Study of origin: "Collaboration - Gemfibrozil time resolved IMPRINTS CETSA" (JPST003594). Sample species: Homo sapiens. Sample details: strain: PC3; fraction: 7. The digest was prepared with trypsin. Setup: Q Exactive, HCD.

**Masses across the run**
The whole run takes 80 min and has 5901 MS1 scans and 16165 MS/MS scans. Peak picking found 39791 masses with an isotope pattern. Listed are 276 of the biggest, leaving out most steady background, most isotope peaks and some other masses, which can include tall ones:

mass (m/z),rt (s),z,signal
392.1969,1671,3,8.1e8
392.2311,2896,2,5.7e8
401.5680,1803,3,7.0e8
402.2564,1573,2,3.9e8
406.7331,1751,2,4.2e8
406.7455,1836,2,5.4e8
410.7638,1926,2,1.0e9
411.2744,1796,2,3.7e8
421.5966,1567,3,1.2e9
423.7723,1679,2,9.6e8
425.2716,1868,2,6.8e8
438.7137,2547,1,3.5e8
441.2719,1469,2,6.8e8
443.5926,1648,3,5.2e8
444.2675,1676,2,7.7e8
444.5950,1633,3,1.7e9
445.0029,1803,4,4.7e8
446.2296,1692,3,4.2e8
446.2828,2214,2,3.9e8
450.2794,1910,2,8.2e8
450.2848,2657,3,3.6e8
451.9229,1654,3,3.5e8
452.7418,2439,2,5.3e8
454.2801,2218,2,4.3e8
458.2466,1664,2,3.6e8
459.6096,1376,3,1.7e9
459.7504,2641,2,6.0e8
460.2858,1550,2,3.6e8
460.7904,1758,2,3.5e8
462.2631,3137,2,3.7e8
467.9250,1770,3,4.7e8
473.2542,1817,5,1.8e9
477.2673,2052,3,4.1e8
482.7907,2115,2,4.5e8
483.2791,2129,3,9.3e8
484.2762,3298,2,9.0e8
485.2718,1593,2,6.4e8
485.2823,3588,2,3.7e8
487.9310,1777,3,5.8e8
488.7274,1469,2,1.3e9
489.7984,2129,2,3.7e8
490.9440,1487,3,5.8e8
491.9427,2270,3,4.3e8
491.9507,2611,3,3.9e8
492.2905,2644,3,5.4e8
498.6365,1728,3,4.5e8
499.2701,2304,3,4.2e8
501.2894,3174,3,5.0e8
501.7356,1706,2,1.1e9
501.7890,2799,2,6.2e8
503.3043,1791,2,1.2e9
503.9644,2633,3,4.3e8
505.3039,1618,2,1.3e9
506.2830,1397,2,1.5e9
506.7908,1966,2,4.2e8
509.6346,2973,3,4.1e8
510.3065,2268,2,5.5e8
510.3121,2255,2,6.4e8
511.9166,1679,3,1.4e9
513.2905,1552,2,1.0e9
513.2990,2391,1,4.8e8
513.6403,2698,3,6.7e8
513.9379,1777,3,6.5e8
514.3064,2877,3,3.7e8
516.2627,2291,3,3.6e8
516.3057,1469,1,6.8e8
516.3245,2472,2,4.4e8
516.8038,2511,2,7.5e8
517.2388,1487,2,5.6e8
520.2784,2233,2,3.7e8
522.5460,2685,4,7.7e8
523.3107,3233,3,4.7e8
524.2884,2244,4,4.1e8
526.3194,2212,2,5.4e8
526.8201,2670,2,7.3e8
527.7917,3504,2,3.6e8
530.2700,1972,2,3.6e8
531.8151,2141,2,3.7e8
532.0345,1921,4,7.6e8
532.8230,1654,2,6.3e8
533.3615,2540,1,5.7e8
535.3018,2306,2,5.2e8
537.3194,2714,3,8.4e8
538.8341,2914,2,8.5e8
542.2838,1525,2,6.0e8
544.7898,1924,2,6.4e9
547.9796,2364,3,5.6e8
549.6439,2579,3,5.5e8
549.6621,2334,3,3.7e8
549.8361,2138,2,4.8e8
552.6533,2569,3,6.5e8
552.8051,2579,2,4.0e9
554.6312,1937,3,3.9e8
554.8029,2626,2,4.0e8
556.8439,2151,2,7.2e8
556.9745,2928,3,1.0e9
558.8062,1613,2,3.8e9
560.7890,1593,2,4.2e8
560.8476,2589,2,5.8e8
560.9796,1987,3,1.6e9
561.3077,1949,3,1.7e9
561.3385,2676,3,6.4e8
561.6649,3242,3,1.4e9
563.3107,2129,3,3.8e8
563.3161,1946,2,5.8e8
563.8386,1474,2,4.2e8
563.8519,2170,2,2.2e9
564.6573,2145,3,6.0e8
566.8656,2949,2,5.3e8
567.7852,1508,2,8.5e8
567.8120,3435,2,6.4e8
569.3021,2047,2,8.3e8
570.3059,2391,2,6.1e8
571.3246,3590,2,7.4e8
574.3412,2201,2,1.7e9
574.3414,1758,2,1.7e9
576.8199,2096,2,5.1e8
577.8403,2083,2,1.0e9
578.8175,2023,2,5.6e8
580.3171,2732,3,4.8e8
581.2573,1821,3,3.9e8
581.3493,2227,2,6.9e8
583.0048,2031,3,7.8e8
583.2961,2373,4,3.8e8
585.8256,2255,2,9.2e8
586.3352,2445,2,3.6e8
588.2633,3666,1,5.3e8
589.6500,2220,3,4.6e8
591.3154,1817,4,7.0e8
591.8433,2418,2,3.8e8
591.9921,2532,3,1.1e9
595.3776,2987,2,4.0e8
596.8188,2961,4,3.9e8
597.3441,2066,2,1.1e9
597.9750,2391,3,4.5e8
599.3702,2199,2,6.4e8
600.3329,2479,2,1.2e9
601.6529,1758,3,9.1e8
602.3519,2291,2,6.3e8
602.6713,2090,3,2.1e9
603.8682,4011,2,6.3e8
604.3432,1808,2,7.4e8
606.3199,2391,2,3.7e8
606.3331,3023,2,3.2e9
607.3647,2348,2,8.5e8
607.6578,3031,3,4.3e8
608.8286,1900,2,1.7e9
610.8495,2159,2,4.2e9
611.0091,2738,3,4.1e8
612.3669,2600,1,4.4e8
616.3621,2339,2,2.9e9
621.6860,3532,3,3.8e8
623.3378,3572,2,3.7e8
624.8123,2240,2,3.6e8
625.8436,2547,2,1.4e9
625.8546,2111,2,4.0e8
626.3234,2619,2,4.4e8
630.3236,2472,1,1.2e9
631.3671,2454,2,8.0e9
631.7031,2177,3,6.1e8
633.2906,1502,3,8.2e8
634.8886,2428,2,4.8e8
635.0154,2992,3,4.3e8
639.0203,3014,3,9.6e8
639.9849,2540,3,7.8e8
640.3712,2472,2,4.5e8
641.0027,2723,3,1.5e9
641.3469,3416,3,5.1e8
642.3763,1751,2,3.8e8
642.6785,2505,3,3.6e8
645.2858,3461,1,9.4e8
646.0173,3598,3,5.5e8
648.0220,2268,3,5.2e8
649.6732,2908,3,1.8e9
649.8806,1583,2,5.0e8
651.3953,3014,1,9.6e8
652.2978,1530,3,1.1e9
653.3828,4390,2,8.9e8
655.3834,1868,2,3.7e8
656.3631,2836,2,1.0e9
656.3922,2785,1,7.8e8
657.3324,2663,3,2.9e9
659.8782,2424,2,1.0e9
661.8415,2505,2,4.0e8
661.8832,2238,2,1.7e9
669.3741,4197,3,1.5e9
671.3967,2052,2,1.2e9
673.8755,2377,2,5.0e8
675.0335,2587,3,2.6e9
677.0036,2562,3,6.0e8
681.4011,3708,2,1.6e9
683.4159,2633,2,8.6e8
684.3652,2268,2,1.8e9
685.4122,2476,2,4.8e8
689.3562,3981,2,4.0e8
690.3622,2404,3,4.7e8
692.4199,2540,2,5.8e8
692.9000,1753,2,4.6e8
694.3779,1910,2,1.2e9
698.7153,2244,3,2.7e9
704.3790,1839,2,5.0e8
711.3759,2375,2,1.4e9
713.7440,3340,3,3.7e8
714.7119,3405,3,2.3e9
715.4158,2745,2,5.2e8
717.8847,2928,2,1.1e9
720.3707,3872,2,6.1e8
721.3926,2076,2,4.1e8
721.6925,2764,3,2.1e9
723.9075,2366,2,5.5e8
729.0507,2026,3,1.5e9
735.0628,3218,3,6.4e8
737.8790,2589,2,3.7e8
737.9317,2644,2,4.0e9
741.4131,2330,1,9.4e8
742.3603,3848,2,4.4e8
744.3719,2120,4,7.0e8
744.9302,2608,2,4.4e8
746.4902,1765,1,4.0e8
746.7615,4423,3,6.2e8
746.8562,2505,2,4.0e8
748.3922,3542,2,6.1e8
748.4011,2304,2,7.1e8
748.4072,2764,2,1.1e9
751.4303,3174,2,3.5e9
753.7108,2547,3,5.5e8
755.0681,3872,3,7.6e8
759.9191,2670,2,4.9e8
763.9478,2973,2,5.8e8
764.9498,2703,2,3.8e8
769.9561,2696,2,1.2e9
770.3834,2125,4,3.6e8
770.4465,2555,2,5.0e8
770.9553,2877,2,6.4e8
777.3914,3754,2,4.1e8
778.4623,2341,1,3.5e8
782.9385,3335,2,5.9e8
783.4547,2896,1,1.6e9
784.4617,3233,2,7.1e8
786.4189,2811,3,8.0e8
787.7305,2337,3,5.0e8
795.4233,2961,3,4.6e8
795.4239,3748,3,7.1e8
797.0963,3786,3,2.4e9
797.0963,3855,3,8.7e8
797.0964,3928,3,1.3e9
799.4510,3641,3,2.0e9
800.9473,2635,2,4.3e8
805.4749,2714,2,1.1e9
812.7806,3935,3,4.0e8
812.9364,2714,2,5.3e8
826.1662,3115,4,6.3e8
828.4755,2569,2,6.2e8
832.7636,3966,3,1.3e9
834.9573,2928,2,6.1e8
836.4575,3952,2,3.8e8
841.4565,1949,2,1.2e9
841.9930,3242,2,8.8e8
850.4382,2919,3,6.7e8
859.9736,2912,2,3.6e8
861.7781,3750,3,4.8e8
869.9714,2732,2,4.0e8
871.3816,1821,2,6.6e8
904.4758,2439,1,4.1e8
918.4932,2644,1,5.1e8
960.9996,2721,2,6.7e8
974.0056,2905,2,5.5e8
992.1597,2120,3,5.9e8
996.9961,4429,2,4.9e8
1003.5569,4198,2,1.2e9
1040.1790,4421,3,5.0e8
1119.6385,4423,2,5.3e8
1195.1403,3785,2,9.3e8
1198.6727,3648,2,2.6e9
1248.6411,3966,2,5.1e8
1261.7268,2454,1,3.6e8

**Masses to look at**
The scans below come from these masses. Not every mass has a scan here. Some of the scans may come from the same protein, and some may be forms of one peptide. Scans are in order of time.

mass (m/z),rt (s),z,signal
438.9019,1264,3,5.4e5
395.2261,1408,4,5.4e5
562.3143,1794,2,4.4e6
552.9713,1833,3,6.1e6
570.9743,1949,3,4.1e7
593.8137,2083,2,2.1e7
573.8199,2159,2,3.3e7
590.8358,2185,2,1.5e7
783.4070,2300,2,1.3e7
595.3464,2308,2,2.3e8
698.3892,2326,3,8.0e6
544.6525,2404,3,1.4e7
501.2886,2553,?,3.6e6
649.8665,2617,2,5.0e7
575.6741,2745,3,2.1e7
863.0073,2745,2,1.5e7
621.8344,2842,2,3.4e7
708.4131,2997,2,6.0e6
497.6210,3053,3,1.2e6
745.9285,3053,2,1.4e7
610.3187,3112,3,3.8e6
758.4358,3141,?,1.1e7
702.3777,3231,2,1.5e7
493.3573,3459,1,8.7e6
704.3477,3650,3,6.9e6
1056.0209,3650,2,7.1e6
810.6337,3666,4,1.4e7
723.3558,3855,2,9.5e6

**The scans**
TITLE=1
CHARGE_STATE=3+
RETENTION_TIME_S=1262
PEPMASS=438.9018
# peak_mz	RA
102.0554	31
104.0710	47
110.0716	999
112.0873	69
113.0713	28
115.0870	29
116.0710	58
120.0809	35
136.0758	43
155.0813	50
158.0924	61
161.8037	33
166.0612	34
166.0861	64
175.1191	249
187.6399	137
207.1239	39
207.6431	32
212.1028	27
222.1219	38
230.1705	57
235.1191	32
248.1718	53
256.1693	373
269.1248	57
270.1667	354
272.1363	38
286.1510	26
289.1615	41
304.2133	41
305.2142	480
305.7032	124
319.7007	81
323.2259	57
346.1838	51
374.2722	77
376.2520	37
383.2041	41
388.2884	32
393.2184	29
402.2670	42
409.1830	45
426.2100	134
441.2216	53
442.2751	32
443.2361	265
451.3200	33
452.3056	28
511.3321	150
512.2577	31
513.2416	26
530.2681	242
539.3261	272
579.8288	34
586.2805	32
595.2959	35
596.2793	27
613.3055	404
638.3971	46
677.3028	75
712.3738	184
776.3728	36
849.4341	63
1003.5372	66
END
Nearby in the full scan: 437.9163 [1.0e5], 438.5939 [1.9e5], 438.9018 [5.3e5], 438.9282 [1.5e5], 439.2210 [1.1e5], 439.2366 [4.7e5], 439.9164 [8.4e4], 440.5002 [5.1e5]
Fragment ions:
110.0716: imm H
305.2142: whole tag
613.3055: y6-CH4SO
270.1667: b2++
539.3261: b2
443.2361: y4
175.1191: y1
530.2681: y5
712.3738: y7-CH4SO
511.3321: a2
426.2100: y4-NH3
319.7007: b3++
374.2722: a1
677.3028: y6
112.0873: imm R-NH3
849.4341: y8-CH4SO
158.0924: y1-NH3
269.1248: int(PGN)
346.1838: y3
155.0813: int(PG)
638.3971: b3
402.2670: b1
289.1615: y2
272.1363: y2-NH3
222.1219: y4++
776.3728: y7
512.2577: y5-H2O
393.2184: b4++
513.2416: y5-NH3
Matches:
- (tmtpro)-PHVM(ox)SPGNR: 0.99
Source protein: Atrophin-1 (ATN1, P54259)

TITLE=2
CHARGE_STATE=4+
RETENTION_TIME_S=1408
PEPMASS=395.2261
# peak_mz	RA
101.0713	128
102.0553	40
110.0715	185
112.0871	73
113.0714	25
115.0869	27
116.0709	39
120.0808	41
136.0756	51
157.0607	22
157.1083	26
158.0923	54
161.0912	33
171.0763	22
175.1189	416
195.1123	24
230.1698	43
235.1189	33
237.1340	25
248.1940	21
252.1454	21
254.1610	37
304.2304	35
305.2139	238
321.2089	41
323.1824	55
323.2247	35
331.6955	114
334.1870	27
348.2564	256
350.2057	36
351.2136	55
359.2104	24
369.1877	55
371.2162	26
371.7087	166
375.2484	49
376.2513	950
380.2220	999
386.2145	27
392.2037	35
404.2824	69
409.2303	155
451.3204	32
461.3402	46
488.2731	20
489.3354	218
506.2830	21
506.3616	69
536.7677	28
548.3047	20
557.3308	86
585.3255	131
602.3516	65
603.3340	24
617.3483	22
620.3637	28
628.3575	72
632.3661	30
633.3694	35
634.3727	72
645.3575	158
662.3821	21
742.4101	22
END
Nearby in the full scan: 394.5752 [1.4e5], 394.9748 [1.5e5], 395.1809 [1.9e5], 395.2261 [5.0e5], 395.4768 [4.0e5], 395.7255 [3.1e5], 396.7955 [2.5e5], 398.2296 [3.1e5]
Fragment ions:
380.2220: y6++
376.2513: b1
175.1189: y1
348.2564: a1
305.2139: whole tag
489.3354: b2
110.0715: imm H
371.7087: y6-NH3++
645.3575: y5-NH3
409.2303: y3
585.3255: int(PPRPH)
101.0713: imm Q
331.6955: y5++
112.0871: imm R-NH3
351.2136: int(PPR)
323.1824: y5-NH3++
158.0923: y1-NH3
461.3402: a2
254.1610: int(PR)
392.2037: y3-NH3
235.1189: int(PH)
536.7677: y9-NH3++
157.1083: y1-H2O
195.1123: int(PP)
742.4101: y6-NH3
662.3821: y5
548.3047: y4-NH3
488.2731: int(PRPH)
Matches:
- (tmtpro)-ALQSDPPRPHR: 0.99
Source protein: Amyloid beta precursor like protein 2 (APLP2, Q06481)

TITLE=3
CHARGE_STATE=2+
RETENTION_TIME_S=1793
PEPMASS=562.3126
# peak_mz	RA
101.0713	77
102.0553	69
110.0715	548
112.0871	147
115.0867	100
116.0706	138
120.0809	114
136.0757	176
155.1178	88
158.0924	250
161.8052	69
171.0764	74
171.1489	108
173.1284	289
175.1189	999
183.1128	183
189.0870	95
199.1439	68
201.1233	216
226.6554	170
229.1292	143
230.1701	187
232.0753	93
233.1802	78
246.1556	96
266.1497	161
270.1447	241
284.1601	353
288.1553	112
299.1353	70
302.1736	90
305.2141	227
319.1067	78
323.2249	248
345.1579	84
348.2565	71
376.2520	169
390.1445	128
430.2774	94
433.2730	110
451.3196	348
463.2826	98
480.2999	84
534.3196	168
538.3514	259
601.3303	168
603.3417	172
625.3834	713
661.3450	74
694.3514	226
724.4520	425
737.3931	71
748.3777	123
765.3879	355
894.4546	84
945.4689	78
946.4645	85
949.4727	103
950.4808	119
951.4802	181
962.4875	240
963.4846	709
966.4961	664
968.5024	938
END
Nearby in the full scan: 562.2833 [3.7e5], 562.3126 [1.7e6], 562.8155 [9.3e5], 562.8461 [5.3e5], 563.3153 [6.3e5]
Fragment ions:
175.1189: y1
765.3879: b5
158.0924: y1-NH3
305.2141: whole tag
694.3514: b4
376.2520: b1
534.3196: b3
112.0871: imm R-NH3
229.1292: y2-NH3
390.1445: int(SAC(cam)A)
748.3777: y7
463.2826: b2
246.1556: y2
430.2774: y4
345.1579: int(C(cam)AL)
319.1067: int(SAC(cam))
661.3450: y6
348.2565: a1
737.3931: a5
Matches:
- (tmtpro)-ASAC(cam)ALAR: 0.99
Source protein: Probable aminopeptidase NPEPL1 (NPEPL1, Q8NDH3)

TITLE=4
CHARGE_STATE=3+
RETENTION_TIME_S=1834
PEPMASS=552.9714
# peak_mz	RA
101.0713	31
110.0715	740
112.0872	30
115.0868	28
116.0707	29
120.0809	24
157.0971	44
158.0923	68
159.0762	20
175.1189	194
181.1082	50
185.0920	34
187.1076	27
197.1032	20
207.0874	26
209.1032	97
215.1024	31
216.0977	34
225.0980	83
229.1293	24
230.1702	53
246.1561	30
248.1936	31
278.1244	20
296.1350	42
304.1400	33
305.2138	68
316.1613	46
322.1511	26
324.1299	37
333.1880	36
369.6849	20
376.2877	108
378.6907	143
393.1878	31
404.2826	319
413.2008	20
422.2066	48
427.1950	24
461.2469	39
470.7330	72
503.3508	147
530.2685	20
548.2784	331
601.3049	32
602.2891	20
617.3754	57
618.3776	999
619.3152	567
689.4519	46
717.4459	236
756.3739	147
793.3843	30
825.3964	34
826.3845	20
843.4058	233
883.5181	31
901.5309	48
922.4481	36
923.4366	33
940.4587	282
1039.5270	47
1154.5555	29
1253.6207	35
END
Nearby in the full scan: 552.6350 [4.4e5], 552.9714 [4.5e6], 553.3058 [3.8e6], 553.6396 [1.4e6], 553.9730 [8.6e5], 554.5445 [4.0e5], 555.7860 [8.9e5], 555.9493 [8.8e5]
Fragment ions:
618.3776: b3
110.0715: imm H
619.3152: y6
548.2784: y5
404.2826: b1
940.4587: y9
717.4459: b4
843.4058: y8
175.1189: y1
503.3508: b2
756.3739: y7
378.6907: y7++
376.2877: a1
209.1032: int(HA)
225.0980: int(SH)
470.7330: y9++
158.0923: y1-NH3
305.2138: whole tag
181.1082: int(HA-CO)
422.2066: y8++
901.5309: b6
1039.5270: y10
689.4519: a4
316.1613: y3-NH3
157.0971: int(PS-CO)
296.1350: int(SHA)
461.2469: y4
922.4481: y9-H2O
333.1880: y3
1253.6207: y12
216.0977: int(SQ)
185.0920: int(PS)
825.3964: y8-H2O
923.4366: y9-NH3
304.1400: int(PSH-H2O)
601.3049: y6-H2O
215.1024: int(VD)
393.1878: int(PSHA)
883.5181: b6-H2O
101.0713: imm Q
112.0872: imm R-NH3
246.1561: y2
1154.5555: y11
187.1076: int(VD-CO)
322.1511: int(PSH)
207.0874: int(SH-H2O)
229.1293: y2-NH3
159.0762: int(AS)
278.1244: int(SHA-H2O)
369.6849: y7-H2O++
197.1032: int(SH-CO)
530.2685: y5-H2O
602.2891: y6-NH3
826.3845: y8-NH3
413.2008: y8-H2O++
Matches:
- (tmtpro)-VVDVPSHASQSAR: 0.99
Source protein: Atrophin-1 (ATN1, P54259)

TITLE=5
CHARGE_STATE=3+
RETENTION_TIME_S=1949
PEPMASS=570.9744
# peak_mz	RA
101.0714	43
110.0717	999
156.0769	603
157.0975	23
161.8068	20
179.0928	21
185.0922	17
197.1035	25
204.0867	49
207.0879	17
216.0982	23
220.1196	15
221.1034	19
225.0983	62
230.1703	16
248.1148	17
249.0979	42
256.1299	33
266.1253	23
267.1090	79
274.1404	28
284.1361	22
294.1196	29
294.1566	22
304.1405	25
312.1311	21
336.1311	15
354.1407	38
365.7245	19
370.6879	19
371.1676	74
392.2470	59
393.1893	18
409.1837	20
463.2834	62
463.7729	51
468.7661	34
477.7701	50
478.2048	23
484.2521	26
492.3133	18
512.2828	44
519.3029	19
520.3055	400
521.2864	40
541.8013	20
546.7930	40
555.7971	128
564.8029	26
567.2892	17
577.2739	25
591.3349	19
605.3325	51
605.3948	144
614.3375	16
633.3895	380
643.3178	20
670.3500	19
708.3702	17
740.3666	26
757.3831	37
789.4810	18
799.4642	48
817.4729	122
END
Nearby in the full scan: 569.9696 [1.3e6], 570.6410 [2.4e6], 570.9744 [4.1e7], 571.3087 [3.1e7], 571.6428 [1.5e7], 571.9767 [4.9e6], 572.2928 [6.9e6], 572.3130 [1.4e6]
Fragment ions:
110.0717: imm H
156.0769: y1
520.3055: b3
633.3895: b4
605.3948: a4
555.7971: b9-H2O++
817.4729: b6
267.1090: y2-NH3
371.1676: y3
463.2834: b2
225.0983: int(SH)
392.2470: b1
605.3325: b10-H2O++
477.7701: b7++
799.4642: b6-H2O
512.2828: b8-H2O++
101.0714: imm Q
521.2864: b8++
354.1407: y3-NH3
757.3831: y7
468.7661: b7-H2O++
256.1299: int(SSV-H2O)
294.1196: int(SHS-H2O)
274.1404: int(SSV)
484.2521: y4
564.8029: b9++
197.1035: int(SH-CO)
266.1253: y2-H2O
157.0975: int(PS-CO)
216.0982: int(SQ)
284.1361: y2
312.1311: int(SHS)
409.1837: int(PSHS)
670.3500: y6
492.3133: a3
789.4810: a6
207.0879: int(SH-H2O)
185.0922: int(PS)
614.3375: b10++
Matches:
- (tmtpro)-SAGLPSHSSVISQH: 0.99
Source protein: Alpha-ketoglutarate dehydrogenase component 4 (KGD4, P82909)

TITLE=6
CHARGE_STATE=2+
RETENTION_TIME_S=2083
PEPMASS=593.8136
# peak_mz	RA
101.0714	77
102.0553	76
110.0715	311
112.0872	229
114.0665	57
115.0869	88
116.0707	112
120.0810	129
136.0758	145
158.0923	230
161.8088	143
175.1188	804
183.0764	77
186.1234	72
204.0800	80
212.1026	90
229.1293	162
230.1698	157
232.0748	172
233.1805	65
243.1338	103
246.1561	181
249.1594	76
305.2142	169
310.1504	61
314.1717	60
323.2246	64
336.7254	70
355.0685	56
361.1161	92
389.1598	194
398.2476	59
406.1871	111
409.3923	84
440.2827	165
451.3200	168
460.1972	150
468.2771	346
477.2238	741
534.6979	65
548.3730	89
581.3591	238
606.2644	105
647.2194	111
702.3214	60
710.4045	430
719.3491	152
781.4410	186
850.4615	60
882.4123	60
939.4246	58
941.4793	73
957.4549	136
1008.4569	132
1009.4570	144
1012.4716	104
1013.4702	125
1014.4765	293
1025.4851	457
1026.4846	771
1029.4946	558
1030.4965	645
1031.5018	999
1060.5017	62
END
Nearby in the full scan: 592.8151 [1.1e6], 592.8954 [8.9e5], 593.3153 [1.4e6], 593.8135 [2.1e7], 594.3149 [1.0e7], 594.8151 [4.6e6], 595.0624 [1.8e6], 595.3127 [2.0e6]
Fragment ions:
175.1188: y1
477.2238: y4
710.4045: b3
468.2771: b1
581.3591: b2
158.0923: y1-NH3
112.0872: imm R-NH3
389.1598: y3-NH3
781.4410: b4
246.1561: y2
305.2142: whole tag
440.2827: a1
229.1293: y2-NH3
719.3491: y6
460.1972: y4-NH3
136.0758: imm Y
406.1871: y3
606.2644: y5
361.1161: int(EAC(cam))
102.0553: imm E
941.4793: b5
702.3214: y6-NH3
314.1717: int(IEA)
Matches:
- (tmtpro)-YIEAC(cam)AR: 0.99
Source protein: UDP-glucose 6-dehydrogenase (UGDH, O60701)

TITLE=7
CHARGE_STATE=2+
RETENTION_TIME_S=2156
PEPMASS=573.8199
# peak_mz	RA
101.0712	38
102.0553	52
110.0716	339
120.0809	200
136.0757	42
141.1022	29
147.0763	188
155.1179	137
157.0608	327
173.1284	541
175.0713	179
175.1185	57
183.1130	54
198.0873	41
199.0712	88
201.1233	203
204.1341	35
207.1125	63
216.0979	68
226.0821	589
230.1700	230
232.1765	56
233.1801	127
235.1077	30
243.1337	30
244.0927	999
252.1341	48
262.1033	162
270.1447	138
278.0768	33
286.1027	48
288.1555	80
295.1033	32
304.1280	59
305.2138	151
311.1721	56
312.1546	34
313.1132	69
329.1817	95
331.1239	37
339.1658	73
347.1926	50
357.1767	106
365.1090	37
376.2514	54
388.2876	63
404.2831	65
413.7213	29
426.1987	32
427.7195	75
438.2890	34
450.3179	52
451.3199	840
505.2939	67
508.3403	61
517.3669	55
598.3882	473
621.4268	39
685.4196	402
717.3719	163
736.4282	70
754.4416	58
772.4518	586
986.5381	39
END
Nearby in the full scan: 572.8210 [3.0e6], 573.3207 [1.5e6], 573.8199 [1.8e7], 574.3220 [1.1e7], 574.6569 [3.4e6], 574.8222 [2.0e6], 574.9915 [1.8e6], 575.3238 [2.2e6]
Fragment ions:
244.0927: b3-H2O
451.3199: y1
772.4518: y4
173.1284: int(SI-CO)
598.3882: y2
685.4196: y3
157.0608: b2-H2O
201.1233: int(SI)
120.0809: imm F
147.0763: a2
175.0713: b2
262.1033: b3
305.2138: whole tag
270.1447: int(SSI-H2O)
357.1767: b4-H2O
288.1555: int(SSI)
207.1125: int(SF-CO)
754.4416: y4-H2O
183.1130: int(SI-H2O)
235.1077: int(SF)
Matches:
- SSSISSFK(tmtpro): 0.99
Source protein: Plastin-2 (LCP1, P13796)

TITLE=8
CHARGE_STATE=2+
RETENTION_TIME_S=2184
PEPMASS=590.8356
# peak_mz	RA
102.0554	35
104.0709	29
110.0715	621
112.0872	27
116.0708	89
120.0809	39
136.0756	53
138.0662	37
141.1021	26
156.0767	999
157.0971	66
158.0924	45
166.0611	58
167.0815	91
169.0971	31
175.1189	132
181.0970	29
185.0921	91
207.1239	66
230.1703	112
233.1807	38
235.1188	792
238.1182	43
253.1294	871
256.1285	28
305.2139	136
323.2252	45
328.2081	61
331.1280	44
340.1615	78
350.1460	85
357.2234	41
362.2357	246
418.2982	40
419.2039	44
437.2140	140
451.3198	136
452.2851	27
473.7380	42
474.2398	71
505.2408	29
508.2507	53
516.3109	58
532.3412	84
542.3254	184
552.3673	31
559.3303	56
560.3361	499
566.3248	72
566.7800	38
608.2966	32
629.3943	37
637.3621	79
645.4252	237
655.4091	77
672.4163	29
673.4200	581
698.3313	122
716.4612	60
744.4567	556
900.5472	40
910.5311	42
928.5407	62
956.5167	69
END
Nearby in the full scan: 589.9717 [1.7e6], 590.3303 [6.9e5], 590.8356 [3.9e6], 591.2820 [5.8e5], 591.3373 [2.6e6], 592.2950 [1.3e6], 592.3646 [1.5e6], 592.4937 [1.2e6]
Fragment ions:
156.0767: y1
253.1294: y2
235.1188: y2-H2O
110.0715: imm H
673.4200: b4
744.4567: b5
560.3361: b3
362.2357: b1
645.4252: a4
542.3254: b3-H2O
437.2140: y4
305.2139: whole tag
185.0921: int(PS)
167.0815: int(PS-H2O)
532.3412: a3
340.1615: y3
655.4091: b4-H2O
157.0971: int(PS-CO)
928.5407: b7
716.4612: a5
508.2507: y5
419.2039: y4-H2O
238.1182: int(APS-H2O)
910.5311: b7-H2O
900.5472: a7
138.0662: y1-H2O
169.0971: int(AP)
256.1285: int(APS)
141.1021: int(AP-CO)
Matches:
- (tmtpro)-GPTLAPSPH: 0.99
Source protein: Atrophin-1 (ATN1, P54259)

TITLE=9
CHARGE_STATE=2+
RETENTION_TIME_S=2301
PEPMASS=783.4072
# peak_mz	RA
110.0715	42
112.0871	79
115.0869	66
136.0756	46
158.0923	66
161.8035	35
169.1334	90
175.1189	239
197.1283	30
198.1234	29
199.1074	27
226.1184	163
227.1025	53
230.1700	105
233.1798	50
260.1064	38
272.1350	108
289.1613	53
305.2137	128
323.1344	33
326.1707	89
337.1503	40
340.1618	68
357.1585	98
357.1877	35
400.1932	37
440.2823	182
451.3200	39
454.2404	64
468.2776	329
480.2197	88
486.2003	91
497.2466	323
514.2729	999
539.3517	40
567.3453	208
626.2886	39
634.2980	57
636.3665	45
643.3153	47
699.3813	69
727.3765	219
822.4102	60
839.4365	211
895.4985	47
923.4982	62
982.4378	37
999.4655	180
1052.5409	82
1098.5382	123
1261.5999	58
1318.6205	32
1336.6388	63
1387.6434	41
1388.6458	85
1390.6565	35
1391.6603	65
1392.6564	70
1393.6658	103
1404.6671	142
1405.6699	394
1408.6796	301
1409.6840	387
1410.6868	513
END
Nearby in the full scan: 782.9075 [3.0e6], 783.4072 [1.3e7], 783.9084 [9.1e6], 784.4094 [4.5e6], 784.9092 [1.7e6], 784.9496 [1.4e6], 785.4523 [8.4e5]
Fragment ions:
514.2729: y4
468.2776: b1
497.2466: y4-NH3
175.1189: y1
727.3765: b3
839.4365: y7
567.3453: b2
440.2823: a1
999.4655: y8
226.1184: int(PQ)
305.2137: whole tag
1098.5382: y9
272.1350: y2-NH3
357.1585: int(VC(cam)P)
486.2003: int(C(cam)PVE)
169.1334: int(PV-CO)
326.1707: int(PVE)
1052.5409: b6
112.0871: imm R-NH3
699.3813: a3
340.1618: int(PQN)
158.0923: y1-NH3
923.4982: b5
822.4102: y7-NH3
227.1025: int(EP)
289.1613: y2
895.4985: a5
643.3153: y5
136.0756: imm Y
539.3517: a2
626.2886: y5-NH3
260.1064: int(VC(cam))
400.1932: y3-NH3
982.4378: y8-NH3
197.1283: int(PV)
198.1234: int(PQ-CO)
199.1074: int(EP-CO)
Matches:
- (tmtpro)-YVC(cam)PVEPQNR: 0.99
Source protein: Phosphoserine aminotransferase (PSAT1, Q9Y617)

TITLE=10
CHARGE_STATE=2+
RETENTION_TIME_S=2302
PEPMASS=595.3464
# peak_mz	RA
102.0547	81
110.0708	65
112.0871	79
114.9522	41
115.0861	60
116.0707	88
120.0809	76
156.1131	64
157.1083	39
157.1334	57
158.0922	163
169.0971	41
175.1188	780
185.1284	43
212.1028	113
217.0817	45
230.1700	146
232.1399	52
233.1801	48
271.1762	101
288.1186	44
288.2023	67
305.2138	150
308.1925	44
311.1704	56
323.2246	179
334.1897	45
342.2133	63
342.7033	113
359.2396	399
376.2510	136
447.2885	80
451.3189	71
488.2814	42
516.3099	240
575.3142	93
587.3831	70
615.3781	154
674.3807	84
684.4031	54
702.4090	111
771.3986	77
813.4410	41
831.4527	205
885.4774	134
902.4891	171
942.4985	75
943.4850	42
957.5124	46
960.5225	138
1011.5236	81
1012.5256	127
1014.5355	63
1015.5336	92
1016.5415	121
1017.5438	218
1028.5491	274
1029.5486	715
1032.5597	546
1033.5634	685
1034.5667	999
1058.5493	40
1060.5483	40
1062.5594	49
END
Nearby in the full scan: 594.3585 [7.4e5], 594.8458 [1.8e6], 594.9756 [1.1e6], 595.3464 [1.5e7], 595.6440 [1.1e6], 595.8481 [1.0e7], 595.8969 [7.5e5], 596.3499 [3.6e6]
Fragment ions:
175.1188: y1
359.2396: y3
516.3099: b2
831.4527: b5
902.4891: b6
158.0922: y1-NH3
615.3781: b3
305.2138: whole tag
702.4090: b4
271.1762: y2-NH3
575.3142: y5
674.3807: y6
102.0547: imm E
112.0871: imm R-NH3
771.3986: y7-NH3
587.3831: a3
288.2023: y2
342.2133: y3-NH3
684.4031: b4-H2O
288.1186: int(SEA)
488.2814: y4
813.4410: b5-H2O
157.1083: y1-H2O
Matches:
- (tmtpro)-PNVSEALR: 0.99
Source protein: Alpha-ketoglutarate dehydrogenase component 4 (KGD4, P82909)

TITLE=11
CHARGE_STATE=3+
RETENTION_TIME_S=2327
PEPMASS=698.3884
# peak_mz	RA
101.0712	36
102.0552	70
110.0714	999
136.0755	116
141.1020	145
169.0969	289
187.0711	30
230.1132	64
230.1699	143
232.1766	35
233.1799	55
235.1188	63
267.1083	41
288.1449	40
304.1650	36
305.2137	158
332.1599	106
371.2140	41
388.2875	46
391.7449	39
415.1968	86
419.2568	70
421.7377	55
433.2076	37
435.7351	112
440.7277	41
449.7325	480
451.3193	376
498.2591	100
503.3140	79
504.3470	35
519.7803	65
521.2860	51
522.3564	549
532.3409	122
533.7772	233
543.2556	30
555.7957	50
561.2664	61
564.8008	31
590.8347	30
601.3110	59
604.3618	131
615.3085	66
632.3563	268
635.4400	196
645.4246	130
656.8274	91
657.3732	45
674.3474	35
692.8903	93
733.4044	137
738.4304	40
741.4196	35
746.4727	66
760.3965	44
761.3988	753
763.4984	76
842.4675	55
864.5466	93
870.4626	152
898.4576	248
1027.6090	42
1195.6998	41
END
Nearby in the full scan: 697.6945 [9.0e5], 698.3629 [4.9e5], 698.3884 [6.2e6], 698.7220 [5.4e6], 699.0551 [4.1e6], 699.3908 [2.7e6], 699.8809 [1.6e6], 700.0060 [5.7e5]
Fragment ions:
110.0714: imm H
761.3988: b4
522.3564: y2
449.7325: b5++
451.3193: y1
169.0969: int(PA)
632.3563: b3
898.4576: b5
533.7772: b7++
635.4400: y3
305.2137: whole tag
870.4626: a5
141.1020: int(PA-CO)
733.4044: a4
604.3618: a3
136.0755: imm Y
332.1599: int(PAY)
498.2591: b6++
864.5466: y5
656.8274: b9-H2O++
503.3140: b2
763.4984: y4
102.0552: imm E
746.4727: y4-NH3
615.3085: b8++
230.1132: int(TQ)
235.1188: int(HP)
561.2664: int(PAYTQ)
1027.6090: y6
1195.6998: y8
440.7277: b5-H2O++
267.1083: int(EH)
433.2076: int(PAYT)
101.0712: imm Q
674.3474: int(PAYTQI)
504.3470: y2-H2O
Matches:
- (tmtpro)-PTEEHPAYTQIAK(tmtpro): 0.99
Source protein: Secretory carrier-associated membrane protein 1 (SCAMP1, O15126)

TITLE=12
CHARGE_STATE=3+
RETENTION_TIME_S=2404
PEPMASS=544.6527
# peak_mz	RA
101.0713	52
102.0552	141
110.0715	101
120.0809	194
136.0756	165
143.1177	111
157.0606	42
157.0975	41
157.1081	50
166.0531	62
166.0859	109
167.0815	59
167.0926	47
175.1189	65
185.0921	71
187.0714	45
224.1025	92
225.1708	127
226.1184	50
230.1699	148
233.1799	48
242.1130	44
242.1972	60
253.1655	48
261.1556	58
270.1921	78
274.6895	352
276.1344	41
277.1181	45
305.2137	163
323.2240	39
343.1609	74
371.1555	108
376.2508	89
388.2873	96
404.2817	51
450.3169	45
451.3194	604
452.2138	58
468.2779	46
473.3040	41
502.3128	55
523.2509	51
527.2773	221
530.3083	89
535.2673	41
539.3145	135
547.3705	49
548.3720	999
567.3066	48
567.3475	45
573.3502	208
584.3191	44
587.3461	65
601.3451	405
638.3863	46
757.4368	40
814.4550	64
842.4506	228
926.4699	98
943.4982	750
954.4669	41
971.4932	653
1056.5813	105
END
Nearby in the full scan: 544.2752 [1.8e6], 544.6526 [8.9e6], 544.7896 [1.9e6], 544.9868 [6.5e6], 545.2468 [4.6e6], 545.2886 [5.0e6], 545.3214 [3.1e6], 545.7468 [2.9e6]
Fragment ions:
548.3720: y2
943.4982: a9
971.4932: b9
451.3194: y1
601.3451: b5
274.6895: y2++
842.4506: b8
573.3502: a5
136.0756: imm Y
305.2137: whole tag
102.0552: imm E
371.1555: int(PSGE)
224.1025: int(PSG-H2O)
530.3083: b4
270.1921: b2
185.0921: int(PS)
175.1189: b3-H2O++
814.4550: a8
242.1972: a2
167.0815: int(PS-H2O)
502.3128: a4
253.1655: b2-NH3
187.0714: int(GE)
242.1130: int(PSG)
584.3191: b5-NH3
954.4669: b9-NH3
157.0975: int(PS-CO)
Matches:
- RIPYAPSGEIPK(tmtpro): 0.99
Source protein: UDP-glucose 6-dehydrogenase (UGDH, O60701)

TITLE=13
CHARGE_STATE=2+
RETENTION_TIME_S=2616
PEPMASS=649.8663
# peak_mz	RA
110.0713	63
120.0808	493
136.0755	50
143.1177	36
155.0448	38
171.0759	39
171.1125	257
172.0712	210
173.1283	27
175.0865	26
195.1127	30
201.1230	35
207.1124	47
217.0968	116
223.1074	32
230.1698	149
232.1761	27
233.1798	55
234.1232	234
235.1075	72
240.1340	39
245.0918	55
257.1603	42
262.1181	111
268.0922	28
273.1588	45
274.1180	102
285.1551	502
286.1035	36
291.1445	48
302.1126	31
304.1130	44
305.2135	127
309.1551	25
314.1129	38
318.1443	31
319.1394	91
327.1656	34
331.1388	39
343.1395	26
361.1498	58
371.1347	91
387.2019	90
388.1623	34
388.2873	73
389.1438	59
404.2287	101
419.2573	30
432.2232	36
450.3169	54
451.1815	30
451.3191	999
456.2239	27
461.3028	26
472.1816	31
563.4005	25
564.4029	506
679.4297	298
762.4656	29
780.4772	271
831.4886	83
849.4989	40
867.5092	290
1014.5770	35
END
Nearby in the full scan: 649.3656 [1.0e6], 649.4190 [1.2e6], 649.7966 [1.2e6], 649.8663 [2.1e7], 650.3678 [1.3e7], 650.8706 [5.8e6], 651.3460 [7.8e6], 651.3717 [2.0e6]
Fragment ions:
451.3191: y1
564.4029: y2
285.1551: b3
120.0808: imm F
679.4297: y3
867.5092: y5
780.4772: y4
171.1125: b2
234.1232: int(NF-CO)
172.0712: int(GN)
305.2135: whole tag
217.0968: int(FS-H2O)
262.1181: int(NF)
404.2287: a4
319.1394: int(GNF)
235.1075: int(FS)
207.1124: int(FS-CO)
304.1130: int(STD)
257.1603: a3
849.4989: y5-H2O
432.2232: b4
286.1035: int(STD-H2O)
143.1177: a2
1014.5770: y6
451.1815: int(FSTD)
762.4656: y4-H2O
Matches:
- IGNFSTDIK(tmtpro): 0.99
Source protein: Plastin-2 (LCP1, P13796)

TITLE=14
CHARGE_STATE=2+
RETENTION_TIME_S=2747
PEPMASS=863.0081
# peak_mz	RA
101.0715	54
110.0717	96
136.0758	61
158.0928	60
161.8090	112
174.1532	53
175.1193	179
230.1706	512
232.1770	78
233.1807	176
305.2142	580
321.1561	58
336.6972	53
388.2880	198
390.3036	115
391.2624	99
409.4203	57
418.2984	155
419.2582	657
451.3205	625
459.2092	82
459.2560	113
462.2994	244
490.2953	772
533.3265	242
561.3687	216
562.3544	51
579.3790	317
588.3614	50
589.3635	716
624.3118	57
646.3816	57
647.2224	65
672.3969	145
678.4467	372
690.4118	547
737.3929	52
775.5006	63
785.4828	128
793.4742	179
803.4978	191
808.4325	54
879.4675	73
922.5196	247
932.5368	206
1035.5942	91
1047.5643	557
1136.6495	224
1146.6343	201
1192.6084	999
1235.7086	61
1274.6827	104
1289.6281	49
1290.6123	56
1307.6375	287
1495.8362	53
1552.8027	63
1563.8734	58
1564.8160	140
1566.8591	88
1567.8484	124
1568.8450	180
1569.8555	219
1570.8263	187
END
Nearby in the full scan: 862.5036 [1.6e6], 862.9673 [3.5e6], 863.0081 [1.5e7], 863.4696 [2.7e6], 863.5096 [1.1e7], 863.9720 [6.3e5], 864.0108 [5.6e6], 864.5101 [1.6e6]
Fragment ions:
490.2953: b2
589.3635: b3
419.2582: b1
451.3205: y1
305.2142: whole tag
1047.5643: b7
690.4118: b4
678.4467: y3
579.3790: y2
922.5196: y5
462.2994: a2
1136.6495: y7
561.3687: a3
932.5368: b6
1146.6343: b8
803.4978: b5
793.4742: y4
672.3969: b4-H2O
785.4828: b5-H2O
1274.6827: b9
391.2624: a1
1035.5942: y6
459.2092: int(TIED)
775.5006: a5
1235.7086: y8
101.0715: imm Q
562.3544: y2-NH3
Matches:
- (tmtpro)-NAVTIEDVQK(tmtpro): 0.99
Source protein: Phosphoserine aminotransferase (PSAT1, Q9Y617)

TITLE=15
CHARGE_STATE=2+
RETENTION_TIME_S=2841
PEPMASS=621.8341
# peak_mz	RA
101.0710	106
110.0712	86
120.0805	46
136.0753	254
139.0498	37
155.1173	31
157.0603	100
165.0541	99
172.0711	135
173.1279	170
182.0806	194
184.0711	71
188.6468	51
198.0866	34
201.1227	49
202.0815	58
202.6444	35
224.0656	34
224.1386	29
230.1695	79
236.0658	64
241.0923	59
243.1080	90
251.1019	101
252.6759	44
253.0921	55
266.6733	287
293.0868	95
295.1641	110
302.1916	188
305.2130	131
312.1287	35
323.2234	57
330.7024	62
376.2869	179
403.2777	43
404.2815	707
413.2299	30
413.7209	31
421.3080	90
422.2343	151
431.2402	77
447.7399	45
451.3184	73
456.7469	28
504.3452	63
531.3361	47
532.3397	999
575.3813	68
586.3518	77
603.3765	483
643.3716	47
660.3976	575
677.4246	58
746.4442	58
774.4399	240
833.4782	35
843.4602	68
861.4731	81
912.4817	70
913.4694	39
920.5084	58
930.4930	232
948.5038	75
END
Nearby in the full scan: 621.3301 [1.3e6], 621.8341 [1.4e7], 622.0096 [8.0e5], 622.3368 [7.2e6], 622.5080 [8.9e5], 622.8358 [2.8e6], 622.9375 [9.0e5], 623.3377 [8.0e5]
Fragment ions:
532.3397: b2
404.2815: b1
660.3976: b4
603.3765: b3
136.0753: imm Y
774.4399: b5
930.4930: b7-H2O
182.0806: y1
376.2869: a1
173.1279: int(SL-CO)
172.0711: int(GN)
305.2130: whole tag
295.1641: y2
101.0710: imm Q
243.1080: int(AGN)
861.4731: b6
586.3518: b3-NH3
948.5038: b7
184.0711: int(NS-H2O)
843.4602: b6-H2O
575.3813: a3
504.3452: a2
920.5084: a7
746.4442: a5
202.0815: int(NS)
201.1227: int(SL)
643.3716: b4-NH3
833.4782: a6
Matches:
- (tmtpro)-VQAGNSSLY: 0.99
Source protein: Phosphoserine aminotransferase (PSAT1, Q9Y617)

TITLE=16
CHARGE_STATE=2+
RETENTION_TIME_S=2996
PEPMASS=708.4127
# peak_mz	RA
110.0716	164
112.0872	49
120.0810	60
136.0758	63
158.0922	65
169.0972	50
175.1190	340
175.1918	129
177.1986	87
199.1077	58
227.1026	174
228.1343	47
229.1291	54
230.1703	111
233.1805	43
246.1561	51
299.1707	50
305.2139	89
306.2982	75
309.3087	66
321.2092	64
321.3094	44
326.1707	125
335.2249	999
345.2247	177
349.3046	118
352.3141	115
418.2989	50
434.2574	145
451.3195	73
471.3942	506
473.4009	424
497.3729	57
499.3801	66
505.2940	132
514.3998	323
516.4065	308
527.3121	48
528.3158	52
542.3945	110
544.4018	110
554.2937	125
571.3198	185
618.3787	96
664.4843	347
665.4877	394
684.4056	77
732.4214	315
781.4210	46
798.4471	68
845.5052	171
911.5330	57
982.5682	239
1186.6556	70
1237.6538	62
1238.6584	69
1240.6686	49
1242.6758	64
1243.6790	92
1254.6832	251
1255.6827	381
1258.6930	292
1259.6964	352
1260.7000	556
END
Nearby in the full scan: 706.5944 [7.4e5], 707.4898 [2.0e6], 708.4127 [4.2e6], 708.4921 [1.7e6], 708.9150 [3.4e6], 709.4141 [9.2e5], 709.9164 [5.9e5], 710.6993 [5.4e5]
Fragment ions:
175.1190: y1
732.4214: b4
982.5682: y9
571.3198: y5
345.2247: y3
845.5052: b5
434.2574: b1
505.2940: b2
554.2937: y5-NH3
326.1707: int(PEV)
618.3787: b3
305.2139: whole tag
684.4056: y6
798.4471: y7
158.0922: y1-NH3
911.5330: y8
229.1291: y2-NH3
246.1561: y2
299.1707: int(ALN)
112.0872: imm R-NH3
781.4210: y7-NH3
Matches:
- (tmtpro)-EALNLPEVAR: 0.99
Source protein: UDP-glucose 6-dehydrogenase (UGDH, O60701)

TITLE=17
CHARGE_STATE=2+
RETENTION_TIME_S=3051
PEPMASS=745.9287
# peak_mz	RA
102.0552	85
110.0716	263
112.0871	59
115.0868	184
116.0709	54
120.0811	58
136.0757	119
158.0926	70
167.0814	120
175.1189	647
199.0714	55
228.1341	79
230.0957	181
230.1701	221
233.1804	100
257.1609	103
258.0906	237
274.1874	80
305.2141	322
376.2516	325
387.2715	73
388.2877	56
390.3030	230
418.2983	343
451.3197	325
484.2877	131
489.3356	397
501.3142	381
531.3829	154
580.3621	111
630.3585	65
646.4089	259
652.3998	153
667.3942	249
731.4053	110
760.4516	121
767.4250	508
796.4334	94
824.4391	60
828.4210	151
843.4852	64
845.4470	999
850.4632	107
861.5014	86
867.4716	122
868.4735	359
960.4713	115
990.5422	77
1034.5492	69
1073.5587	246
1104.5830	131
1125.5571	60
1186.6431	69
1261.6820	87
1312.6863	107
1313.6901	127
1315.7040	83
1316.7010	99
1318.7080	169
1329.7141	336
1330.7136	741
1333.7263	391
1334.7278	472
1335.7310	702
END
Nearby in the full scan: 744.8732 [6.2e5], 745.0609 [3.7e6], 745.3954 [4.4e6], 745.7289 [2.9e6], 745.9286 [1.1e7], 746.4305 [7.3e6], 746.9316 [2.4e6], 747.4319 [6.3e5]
Fragment ions:
845.4470: y7
175.1189: y1
501.3142: y4
418.2983: b1
305.2141: whole tag
646.4089: b3
1073.5587: y9
390.3030: a1
531.3829: b2
828.4210: y7-NH3
1104.5830: b7
484.2877: y4-NH3
760.4516: b4
960.4713: y8
731.4053: y6
257.1609: y2-NH3
861.5014: b5
102.0552: imm E
274.1874: y2
990.5422: b6
387.2715: y3
158.0926: y1-NH3
630.3585: y5
843.4852: b5-H2O
112.0871: imm R-NH3
Matches:
- (tmtpro)-IIN(deam)NTENLVR: 0.99
Source protein: Phosphoserine aminotransferase (PSAT1, Q9Y617)

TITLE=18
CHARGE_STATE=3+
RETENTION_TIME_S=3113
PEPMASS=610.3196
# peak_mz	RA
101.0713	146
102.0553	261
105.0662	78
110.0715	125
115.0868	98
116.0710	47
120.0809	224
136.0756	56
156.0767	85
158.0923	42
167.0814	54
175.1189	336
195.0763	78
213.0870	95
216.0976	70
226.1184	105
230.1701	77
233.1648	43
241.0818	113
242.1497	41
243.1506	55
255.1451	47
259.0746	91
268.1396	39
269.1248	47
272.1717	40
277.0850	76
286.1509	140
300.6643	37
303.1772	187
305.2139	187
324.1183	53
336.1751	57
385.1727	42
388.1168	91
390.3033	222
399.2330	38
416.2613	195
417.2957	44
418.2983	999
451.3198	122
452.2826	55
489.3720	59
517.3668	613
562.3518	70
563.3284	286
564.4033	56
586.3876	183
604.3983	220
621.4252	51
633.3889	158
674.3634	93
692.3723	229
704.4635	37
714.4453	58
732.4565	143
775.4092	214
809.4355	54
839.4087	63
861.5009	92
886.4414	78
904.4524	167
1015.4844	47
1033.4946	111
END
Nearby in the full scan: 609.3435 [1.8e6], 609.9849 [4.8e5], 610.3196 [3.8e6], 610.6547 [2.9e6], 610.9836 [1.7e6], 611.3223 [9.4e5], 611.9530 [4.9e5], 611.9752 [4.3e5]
Fragment ions:
418.2983: b1
517.3668: b2
175.1189: y1
563.3284: y4
102.0553: imm E
692.3723: y5
120.0809: imm F
390.3033: a1
604.3983: b3
775.4092: y6-CH4SO
416.2613: y3
303.1772: y2
305.2139: whole tag
586.3876: b3-H2O
904.4524: y7-CH4SO
101.0713: imm Q
732.4565: b4
286.1509: y2-NH3
1033.4946: y8-CH4SO
674.3634: y5-H2O
861.5009: b5
259.0746: int(EM(ox)-H2O)
277.0850: int(EM(ox))
216.0976: int(SQ)
839.4087: y6
489.3720: a2
714.4453: b4-H2O
158.0923: y1-NH3
242.1497: int(IQ)
399.2330: y3-NH3
704.4635: a4
Matches:
- (tmtpro)-LVSQEEM(ox)EFIQR: 0.99
Source protein: Alpha-ketoglutarate dehydrogenase component 4 (KGD4, P82909)

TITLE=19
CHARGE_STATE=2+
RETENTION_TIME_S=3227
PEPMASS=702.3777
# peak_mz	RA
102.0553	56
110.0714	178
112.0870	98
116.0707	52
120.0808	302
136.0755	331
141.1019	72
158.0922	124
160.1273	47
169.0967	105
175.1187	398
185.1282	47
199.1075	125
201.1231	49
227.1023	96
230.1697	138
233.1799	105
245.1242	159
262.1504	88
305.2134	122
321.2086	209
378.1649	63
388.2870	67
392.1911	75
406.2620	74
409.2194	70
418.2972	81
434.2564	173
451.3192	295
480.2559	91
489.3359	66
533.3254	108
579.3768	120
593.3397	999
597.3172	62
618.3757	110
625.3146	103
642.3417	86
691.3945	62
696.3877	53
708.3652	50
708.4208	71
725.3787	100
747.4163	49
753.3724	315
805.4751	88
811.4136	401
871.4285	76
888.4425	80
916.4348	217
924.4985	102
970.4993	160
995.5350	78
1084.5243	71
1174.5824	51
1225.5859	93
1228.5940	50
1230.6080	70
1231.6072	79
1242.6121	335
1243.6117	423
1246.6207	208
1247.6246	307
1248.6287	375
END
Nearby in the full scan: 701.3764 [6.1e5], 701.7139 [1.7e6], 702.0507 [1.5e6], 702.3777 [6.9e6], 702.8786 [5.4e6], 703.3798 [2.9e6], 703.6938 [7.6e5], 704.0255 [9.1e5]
Fragment ions:
593.3397: y5
811.4136: b4
175.1187: y1
136.0755: imm Y
120.0808: imm F
434.2564: b1
970.4993: y8
245.1242: y2-NH3
158.0922: y1-NH3
305.2134: whole tag
533.3254: b2
924.4985: b5
112.0870: imm R-NH3
480.2559: y4
262.1504: y2
995.5350: b6
871.4285: y7
392.1911: y3-NH3
406.2620: a1
409.2194: y3
378.1649: int(VYD)
102.0553: imm E
696.3877: b3
708.3652: y6
185.1282: int(IA)
Matches:
- (tmtpro)-EVYDIAFSR: 0.99
Source protein: DDB1- and CUL4-associated factor 7 (DCAF7, P61962)

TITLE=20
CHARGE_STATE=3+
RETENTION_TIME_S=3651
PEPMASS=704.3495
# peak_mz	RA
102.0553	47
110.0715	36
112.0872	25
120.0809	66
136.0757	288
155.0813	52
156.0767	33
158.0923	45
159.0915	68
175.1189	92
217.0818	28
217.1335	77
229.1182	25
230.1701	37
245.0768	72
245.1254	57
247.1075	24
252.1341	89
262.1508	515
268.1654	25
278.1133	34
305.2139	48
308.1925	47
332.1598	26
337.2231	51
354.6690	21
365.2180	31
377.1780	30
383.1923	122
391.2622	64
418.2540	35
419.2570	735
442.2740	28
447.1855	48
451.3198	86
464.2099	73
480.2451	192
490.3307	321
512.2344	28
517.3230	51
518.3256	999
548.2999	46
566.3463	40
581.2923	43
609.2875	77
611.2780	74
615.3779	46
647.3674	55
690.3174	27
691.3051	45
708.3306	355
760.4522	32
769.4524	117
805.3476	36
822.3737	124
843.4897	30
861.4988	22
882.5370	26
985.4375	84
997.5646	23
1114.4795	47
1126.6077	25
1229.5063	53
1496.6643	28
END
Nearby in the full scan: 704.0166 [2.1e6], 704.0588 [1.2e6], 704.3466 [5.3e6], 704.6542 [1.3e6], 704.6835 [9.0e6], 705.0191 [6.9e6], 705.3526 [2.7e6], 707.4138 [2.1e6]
Fragment ions:
518.3256: b2
419.2570: b1
262.1508: y2
708.3306: y6
490.3307: a2
136.0757: imm Y
480.2451: int(PPGLD)
822.3737: y7
383.1923: int(PGLD)
769.4524: b5
175.1189: y1
252.1341: int(PPG)
985.4375: y8
609.2875: int(PPGLDE)
611.2780: y5
464.2099: y4
245.0768: int(DE)
120.0809: imm F
391.2622: a1
245.1254: y2-NH3
1229.5063: y10
155.0813: int(PG)
305.2139: whole tag
447.1855: y4-NH3
1114.4795: y9
102.0553: imm E
615.3779: b3
158.0923: y1-NH3
691.3051: y6-NH3
805.3476: y7-NH3
278.1133: int(YN)
365.2180: int(PPGL)
377.1780: y3
1496.6643: y13
512.2344: int(PGLDE)
217.0818: int(DE-CO)
690.3174: y6-H2O
332.1598: int(PFS)
882.5370: b6
112.0872: imm R-NH3
229.1182: int(LD)
268.1654: int(PGL)
1126.6077: b8
997.5646: b7
354.6690: y6++
Matches:
- (tmtpro)-NVPPGLDEYNPFSDSR: 0.99
Source protein: Secretory carrier-associated membrane protein 1 (SCAMP1, O15126)

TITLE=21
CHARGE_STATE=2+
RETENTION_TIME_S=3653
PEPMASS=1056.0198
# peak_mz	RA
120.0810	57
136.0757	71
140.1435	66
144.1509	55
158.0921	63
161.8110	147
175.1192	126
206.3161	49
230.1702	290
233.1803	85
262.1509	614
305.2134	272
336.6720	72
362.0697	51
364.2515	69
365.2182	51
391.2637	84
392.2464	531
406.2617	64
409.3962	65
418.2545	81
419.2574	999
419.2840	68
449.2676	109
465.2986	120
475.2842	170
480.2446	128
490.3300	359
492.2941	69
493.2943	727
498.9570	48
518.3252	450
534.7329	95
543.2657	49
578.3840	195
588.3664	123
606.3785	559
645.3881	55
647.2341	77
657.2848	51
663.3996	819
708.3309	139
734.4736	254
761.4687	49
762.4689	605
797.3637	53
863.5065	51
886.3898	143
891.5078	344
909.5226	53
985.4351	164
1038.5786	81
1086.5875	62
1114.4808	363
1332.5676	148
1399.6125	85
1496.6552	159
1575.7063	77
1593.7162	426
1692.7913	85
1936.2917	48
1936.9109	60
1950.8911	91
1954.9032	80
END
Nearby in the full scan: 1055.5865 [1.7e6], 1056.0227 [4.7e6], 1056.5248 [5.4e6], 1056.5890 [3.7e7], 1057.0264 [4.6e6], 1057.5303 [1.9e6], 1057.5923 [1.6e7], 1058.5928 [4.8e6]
Same neutral mass as scan 20, in a different charge state and at about the same time. Recurring here: that scan's b1, b2, y1, y2, y6, y8, y9 and y13.
Fragment ions:
419.2574: b1
262.1509: y2
518.3252: b2
1593.7162: y14
1114.4808: y9
490.3300: a2
305.2134: whole tag
985.4351: y8
1496.6552: y13
708.3309: y6
480.2446: int(PPGLD)
175.1192: y1
1399.6125: y12
1692.7913: y15
391.2637: a1
1575.7063: y14-H2O
136.0757: imm Y
158.0921: y1-NH3
1936.9109: b15
120.0810: imm F
797.3637: y14++
365.2182: int(PPGL)
Matches:
- (tmtpro)-NVPPGLDEYNPFSDSR: 0.99
Source protein: Secretory carrier-associated membrane protein 1 (SCAMP1, O15126)

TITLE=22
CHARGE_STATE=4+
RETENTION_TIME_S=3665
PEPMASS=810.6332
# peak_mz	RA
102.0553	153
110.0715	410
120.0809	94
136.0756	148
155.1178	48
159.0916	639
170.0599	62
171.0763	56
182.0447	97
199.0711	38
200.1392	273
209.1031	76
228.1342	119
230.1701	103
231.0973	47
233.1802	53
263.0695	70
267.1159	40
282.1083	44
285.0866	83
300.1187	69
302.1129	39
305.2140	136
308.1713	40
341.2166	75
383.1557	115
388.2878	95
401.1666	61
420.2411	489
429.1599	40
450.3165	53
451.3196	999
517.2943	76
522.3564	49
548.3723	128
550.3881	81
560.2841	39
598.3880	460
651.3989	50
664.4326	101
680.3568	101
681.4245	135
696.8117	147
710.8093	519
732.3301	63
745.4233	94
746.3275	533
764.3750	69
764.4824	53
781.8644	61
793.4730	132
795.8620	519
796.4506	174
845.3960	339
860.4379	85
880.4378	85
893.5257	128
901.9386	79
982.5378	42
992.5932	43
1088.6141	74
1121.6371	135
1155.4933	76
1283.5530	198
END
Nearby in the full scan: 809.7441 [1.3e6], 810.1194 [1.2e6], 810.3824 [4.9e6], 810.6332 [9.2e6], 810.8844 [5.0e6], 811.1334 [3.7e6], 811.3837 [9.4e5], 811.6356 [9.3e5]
Fragment ions:
451.3196: y1
159.0916: imm W
746.3275: b11++
710.8093: b10++
795.8620: b12++
420.2411: b1
598.3880: y2
110.0715: imm H
845.3960: b13++
1283.5530: b9
796.4506: y4-CH4SO
102.0553: imm E
136.0756: imm Y
305.2140: whole tag
681.4245: y3-CH4SO
680.3568: b3
745.4233: y3
120.0809: imm F
880.4378: b5
901.9386: b14++
209.1031: int(AH)
517.2943: b2
1155.4933: b7
263.0695: int(DM(ox))
231.0973: int(TE)
982.5378: y5-CH4SO
308.1713: int(HAV)
302.1129: int(WD)
Matches:
- (tmtpro)-DPYEAC(cam)DGAHAVVIC(cam)TEWDM(ox)FK(tmtpro) selected as M+1: 0.99
Source protein: UDP-glucose 6-dehydrogenase (UGDH, O60701)

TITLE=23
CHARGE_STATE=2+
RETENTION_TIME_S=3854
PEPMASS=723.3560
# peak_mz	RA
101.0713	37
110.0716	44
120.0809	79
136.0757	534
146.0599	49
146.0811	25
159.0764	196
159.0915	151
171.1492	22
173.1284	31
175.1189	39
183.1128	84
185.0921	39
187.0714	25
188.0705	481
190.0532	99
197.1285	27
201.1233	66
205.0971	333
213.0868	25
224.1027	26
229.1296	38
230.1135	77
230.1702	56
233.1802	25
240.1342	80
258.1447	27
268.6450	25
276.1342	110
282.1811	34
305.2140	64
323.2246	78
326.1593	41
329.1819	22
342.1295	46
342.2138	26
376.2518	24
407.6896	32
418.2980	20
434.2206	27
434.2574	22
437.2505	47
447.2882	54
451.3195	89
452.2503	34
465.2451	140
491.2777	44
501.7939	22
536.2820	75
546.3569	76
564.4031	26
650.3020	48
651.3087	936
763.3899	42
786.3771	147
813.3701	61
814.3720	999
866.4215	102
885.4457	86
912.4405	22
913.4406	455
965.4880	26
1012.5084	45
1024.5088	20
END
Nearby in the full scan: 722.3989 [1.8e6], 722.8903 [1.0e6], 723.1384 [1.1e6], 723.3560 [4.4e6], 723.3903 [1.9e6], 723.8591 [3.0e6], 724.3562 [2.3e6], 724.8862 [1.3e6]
Fragment ions:
814.3720: b4
651.3087: b3
136.0757: imm Y
913.4406: b5
205.0971: y1
159.0764: int(TG)
159.0915: imm W
786.3771: a4
465.2451: b1
276.1342: y2
885.4457: a5
183.1128: int(VT-H2O)
240.1342: int(VTG-H2O)
230.1135: int(TGA)
536.2820: b2
201.1233: int(VT)
305.2140: whole tag
437.2505: a1
1012.5084: b6
173.1284: int(VT-CO)
258.1447: int(VTG)
187.0714: int(AD)
329.1819: int(VTGA)
Matches:
- (tmtpro)-C(cam)ADYVVTGAW: 0.99
Source protein: Phosphoserine aminotransferase (PSAT1, Q9Y617)

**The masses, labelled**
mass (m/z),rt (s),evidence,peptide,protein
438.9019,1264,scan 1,(tmtpro)-PHVM(ox)SPGNR,ATN1
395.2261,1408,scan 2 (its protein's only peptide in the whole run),(tmtpro)-ALQSDPPRPHR,APLP2 (rests on one peptide)
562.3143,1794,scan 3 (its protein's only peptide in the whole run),(tmtpro)-ASAC(cam)ALAR,NPEPL1 (rests on one peptide)
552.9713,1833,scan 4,(tmtpro)-VVDVPSHASQSAR,ATN1
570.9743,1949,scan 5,(tmtpro)-SAGLPSHSSVISQH,KGD4
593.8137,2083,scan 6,(tmtpro)-YIEAC(cam)AR,UGDH
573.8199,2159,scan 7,SSSISSFK(tmtpro),LCP1
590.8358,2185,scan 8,(tmtpro)-GPTLAPSPH,ATN1
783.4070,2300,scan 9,(tmtpro)-YVC(cam)PVEPQNR,PSAT1
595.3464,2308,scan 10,(tmtpro)-PNVSEALR,KGD4
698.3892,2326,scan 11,(tmtpro)-PTEEHPAYTQIAK(tmtpro),SCAMP1
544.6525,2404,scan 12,RIPYAPSGEIPK(tmtpro),UGDH
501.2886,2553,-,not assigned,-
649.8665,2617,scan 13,IGNFSTDIK(tmtpro),LCP1
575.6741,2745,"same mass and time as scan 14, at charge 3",(tmtpro)-NAVTIEDVQK(tmtpro),PSAT1
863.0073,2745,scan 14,(tmtpro)-NAVTIEDVQK(tmtpro),PSAT1
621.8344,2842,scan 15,(tmtpro)-VQAGNSSLY,PSAT1
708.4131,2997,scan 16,(tmtpro)-EALNLPEVAR,UGDH
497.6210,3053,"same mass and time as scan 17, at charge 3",(tmtpro)-IIN(deam)NTENLVR,PSAT1
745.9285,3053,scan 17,(tmtpro)-IIN(deam)NTENLVR,PSAT1
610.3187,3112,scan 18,(tmtpro)-LVSQEEM(ox)EFIQR,KGD4
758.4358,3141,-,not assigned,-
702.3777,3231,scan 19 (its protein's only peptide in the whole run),(tmtpro)-EVYDIAFSR,DCAF7 (rests on one peptide)
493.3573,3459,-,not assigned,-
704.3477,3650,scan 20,(tmtpro)-NVPPGLDEYNPFSDSR,SCAMP1
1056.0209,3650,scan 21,(tmtpro)-NVPPGLDEYNPFSDSR,SCAMP1
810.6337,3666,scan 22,(tmtpro)-DPYEAC(cam)DGAHAVVIC(cam)TEWDM(ox)FK(tmtpro) selected as M+1,UGDH
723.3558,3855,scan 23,(tmtpro)-C(cam)ADYVVTGAW,PSAT1

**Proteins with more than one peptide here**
- Scans 1, 4 and 8: 3 peptides of Atrophin-1 (ATN1, P54259). These scans cover residues 349-357, 753-765 and 892-900 of its 1190 residues.
- Scans 5, 10 and 18: 3 peptides of Alpha-ketoglutarate dehydrogenase component 4 (KGD4, P82909). These scans cover residues 34-55 and 88-99 of its 103 residues.
- Scans 6, 12, 16 and 22: 4 peptides of UDP-glucose 6-dehydrogenase (UGDH, O60701). These scans cover residues 108-114, 289-298, 400-421 and 470-481 of its 494 residues.
- Scans 7 and 13: 2 peptides of Plastin-2 (LCP1, P13796). These scans cover residues 286-294 and 535-542 of its 627 residues.
- Scans 9, 14, 15, 17 and 23: 5 peptides of Phosphoserine aminotransferase (PSAT1, Q9Y617). These scans cover residues 52-61, 98-107, 232-240, 289-298 and 347-356 of its 370 residues.
- Scans 11, 20 and 21: 2 peptides of Secretory carrier-associated membrane protein 1 (SCAMP1, O15126). These scans cover residues 29-44 and 66-78 of its 338 residues.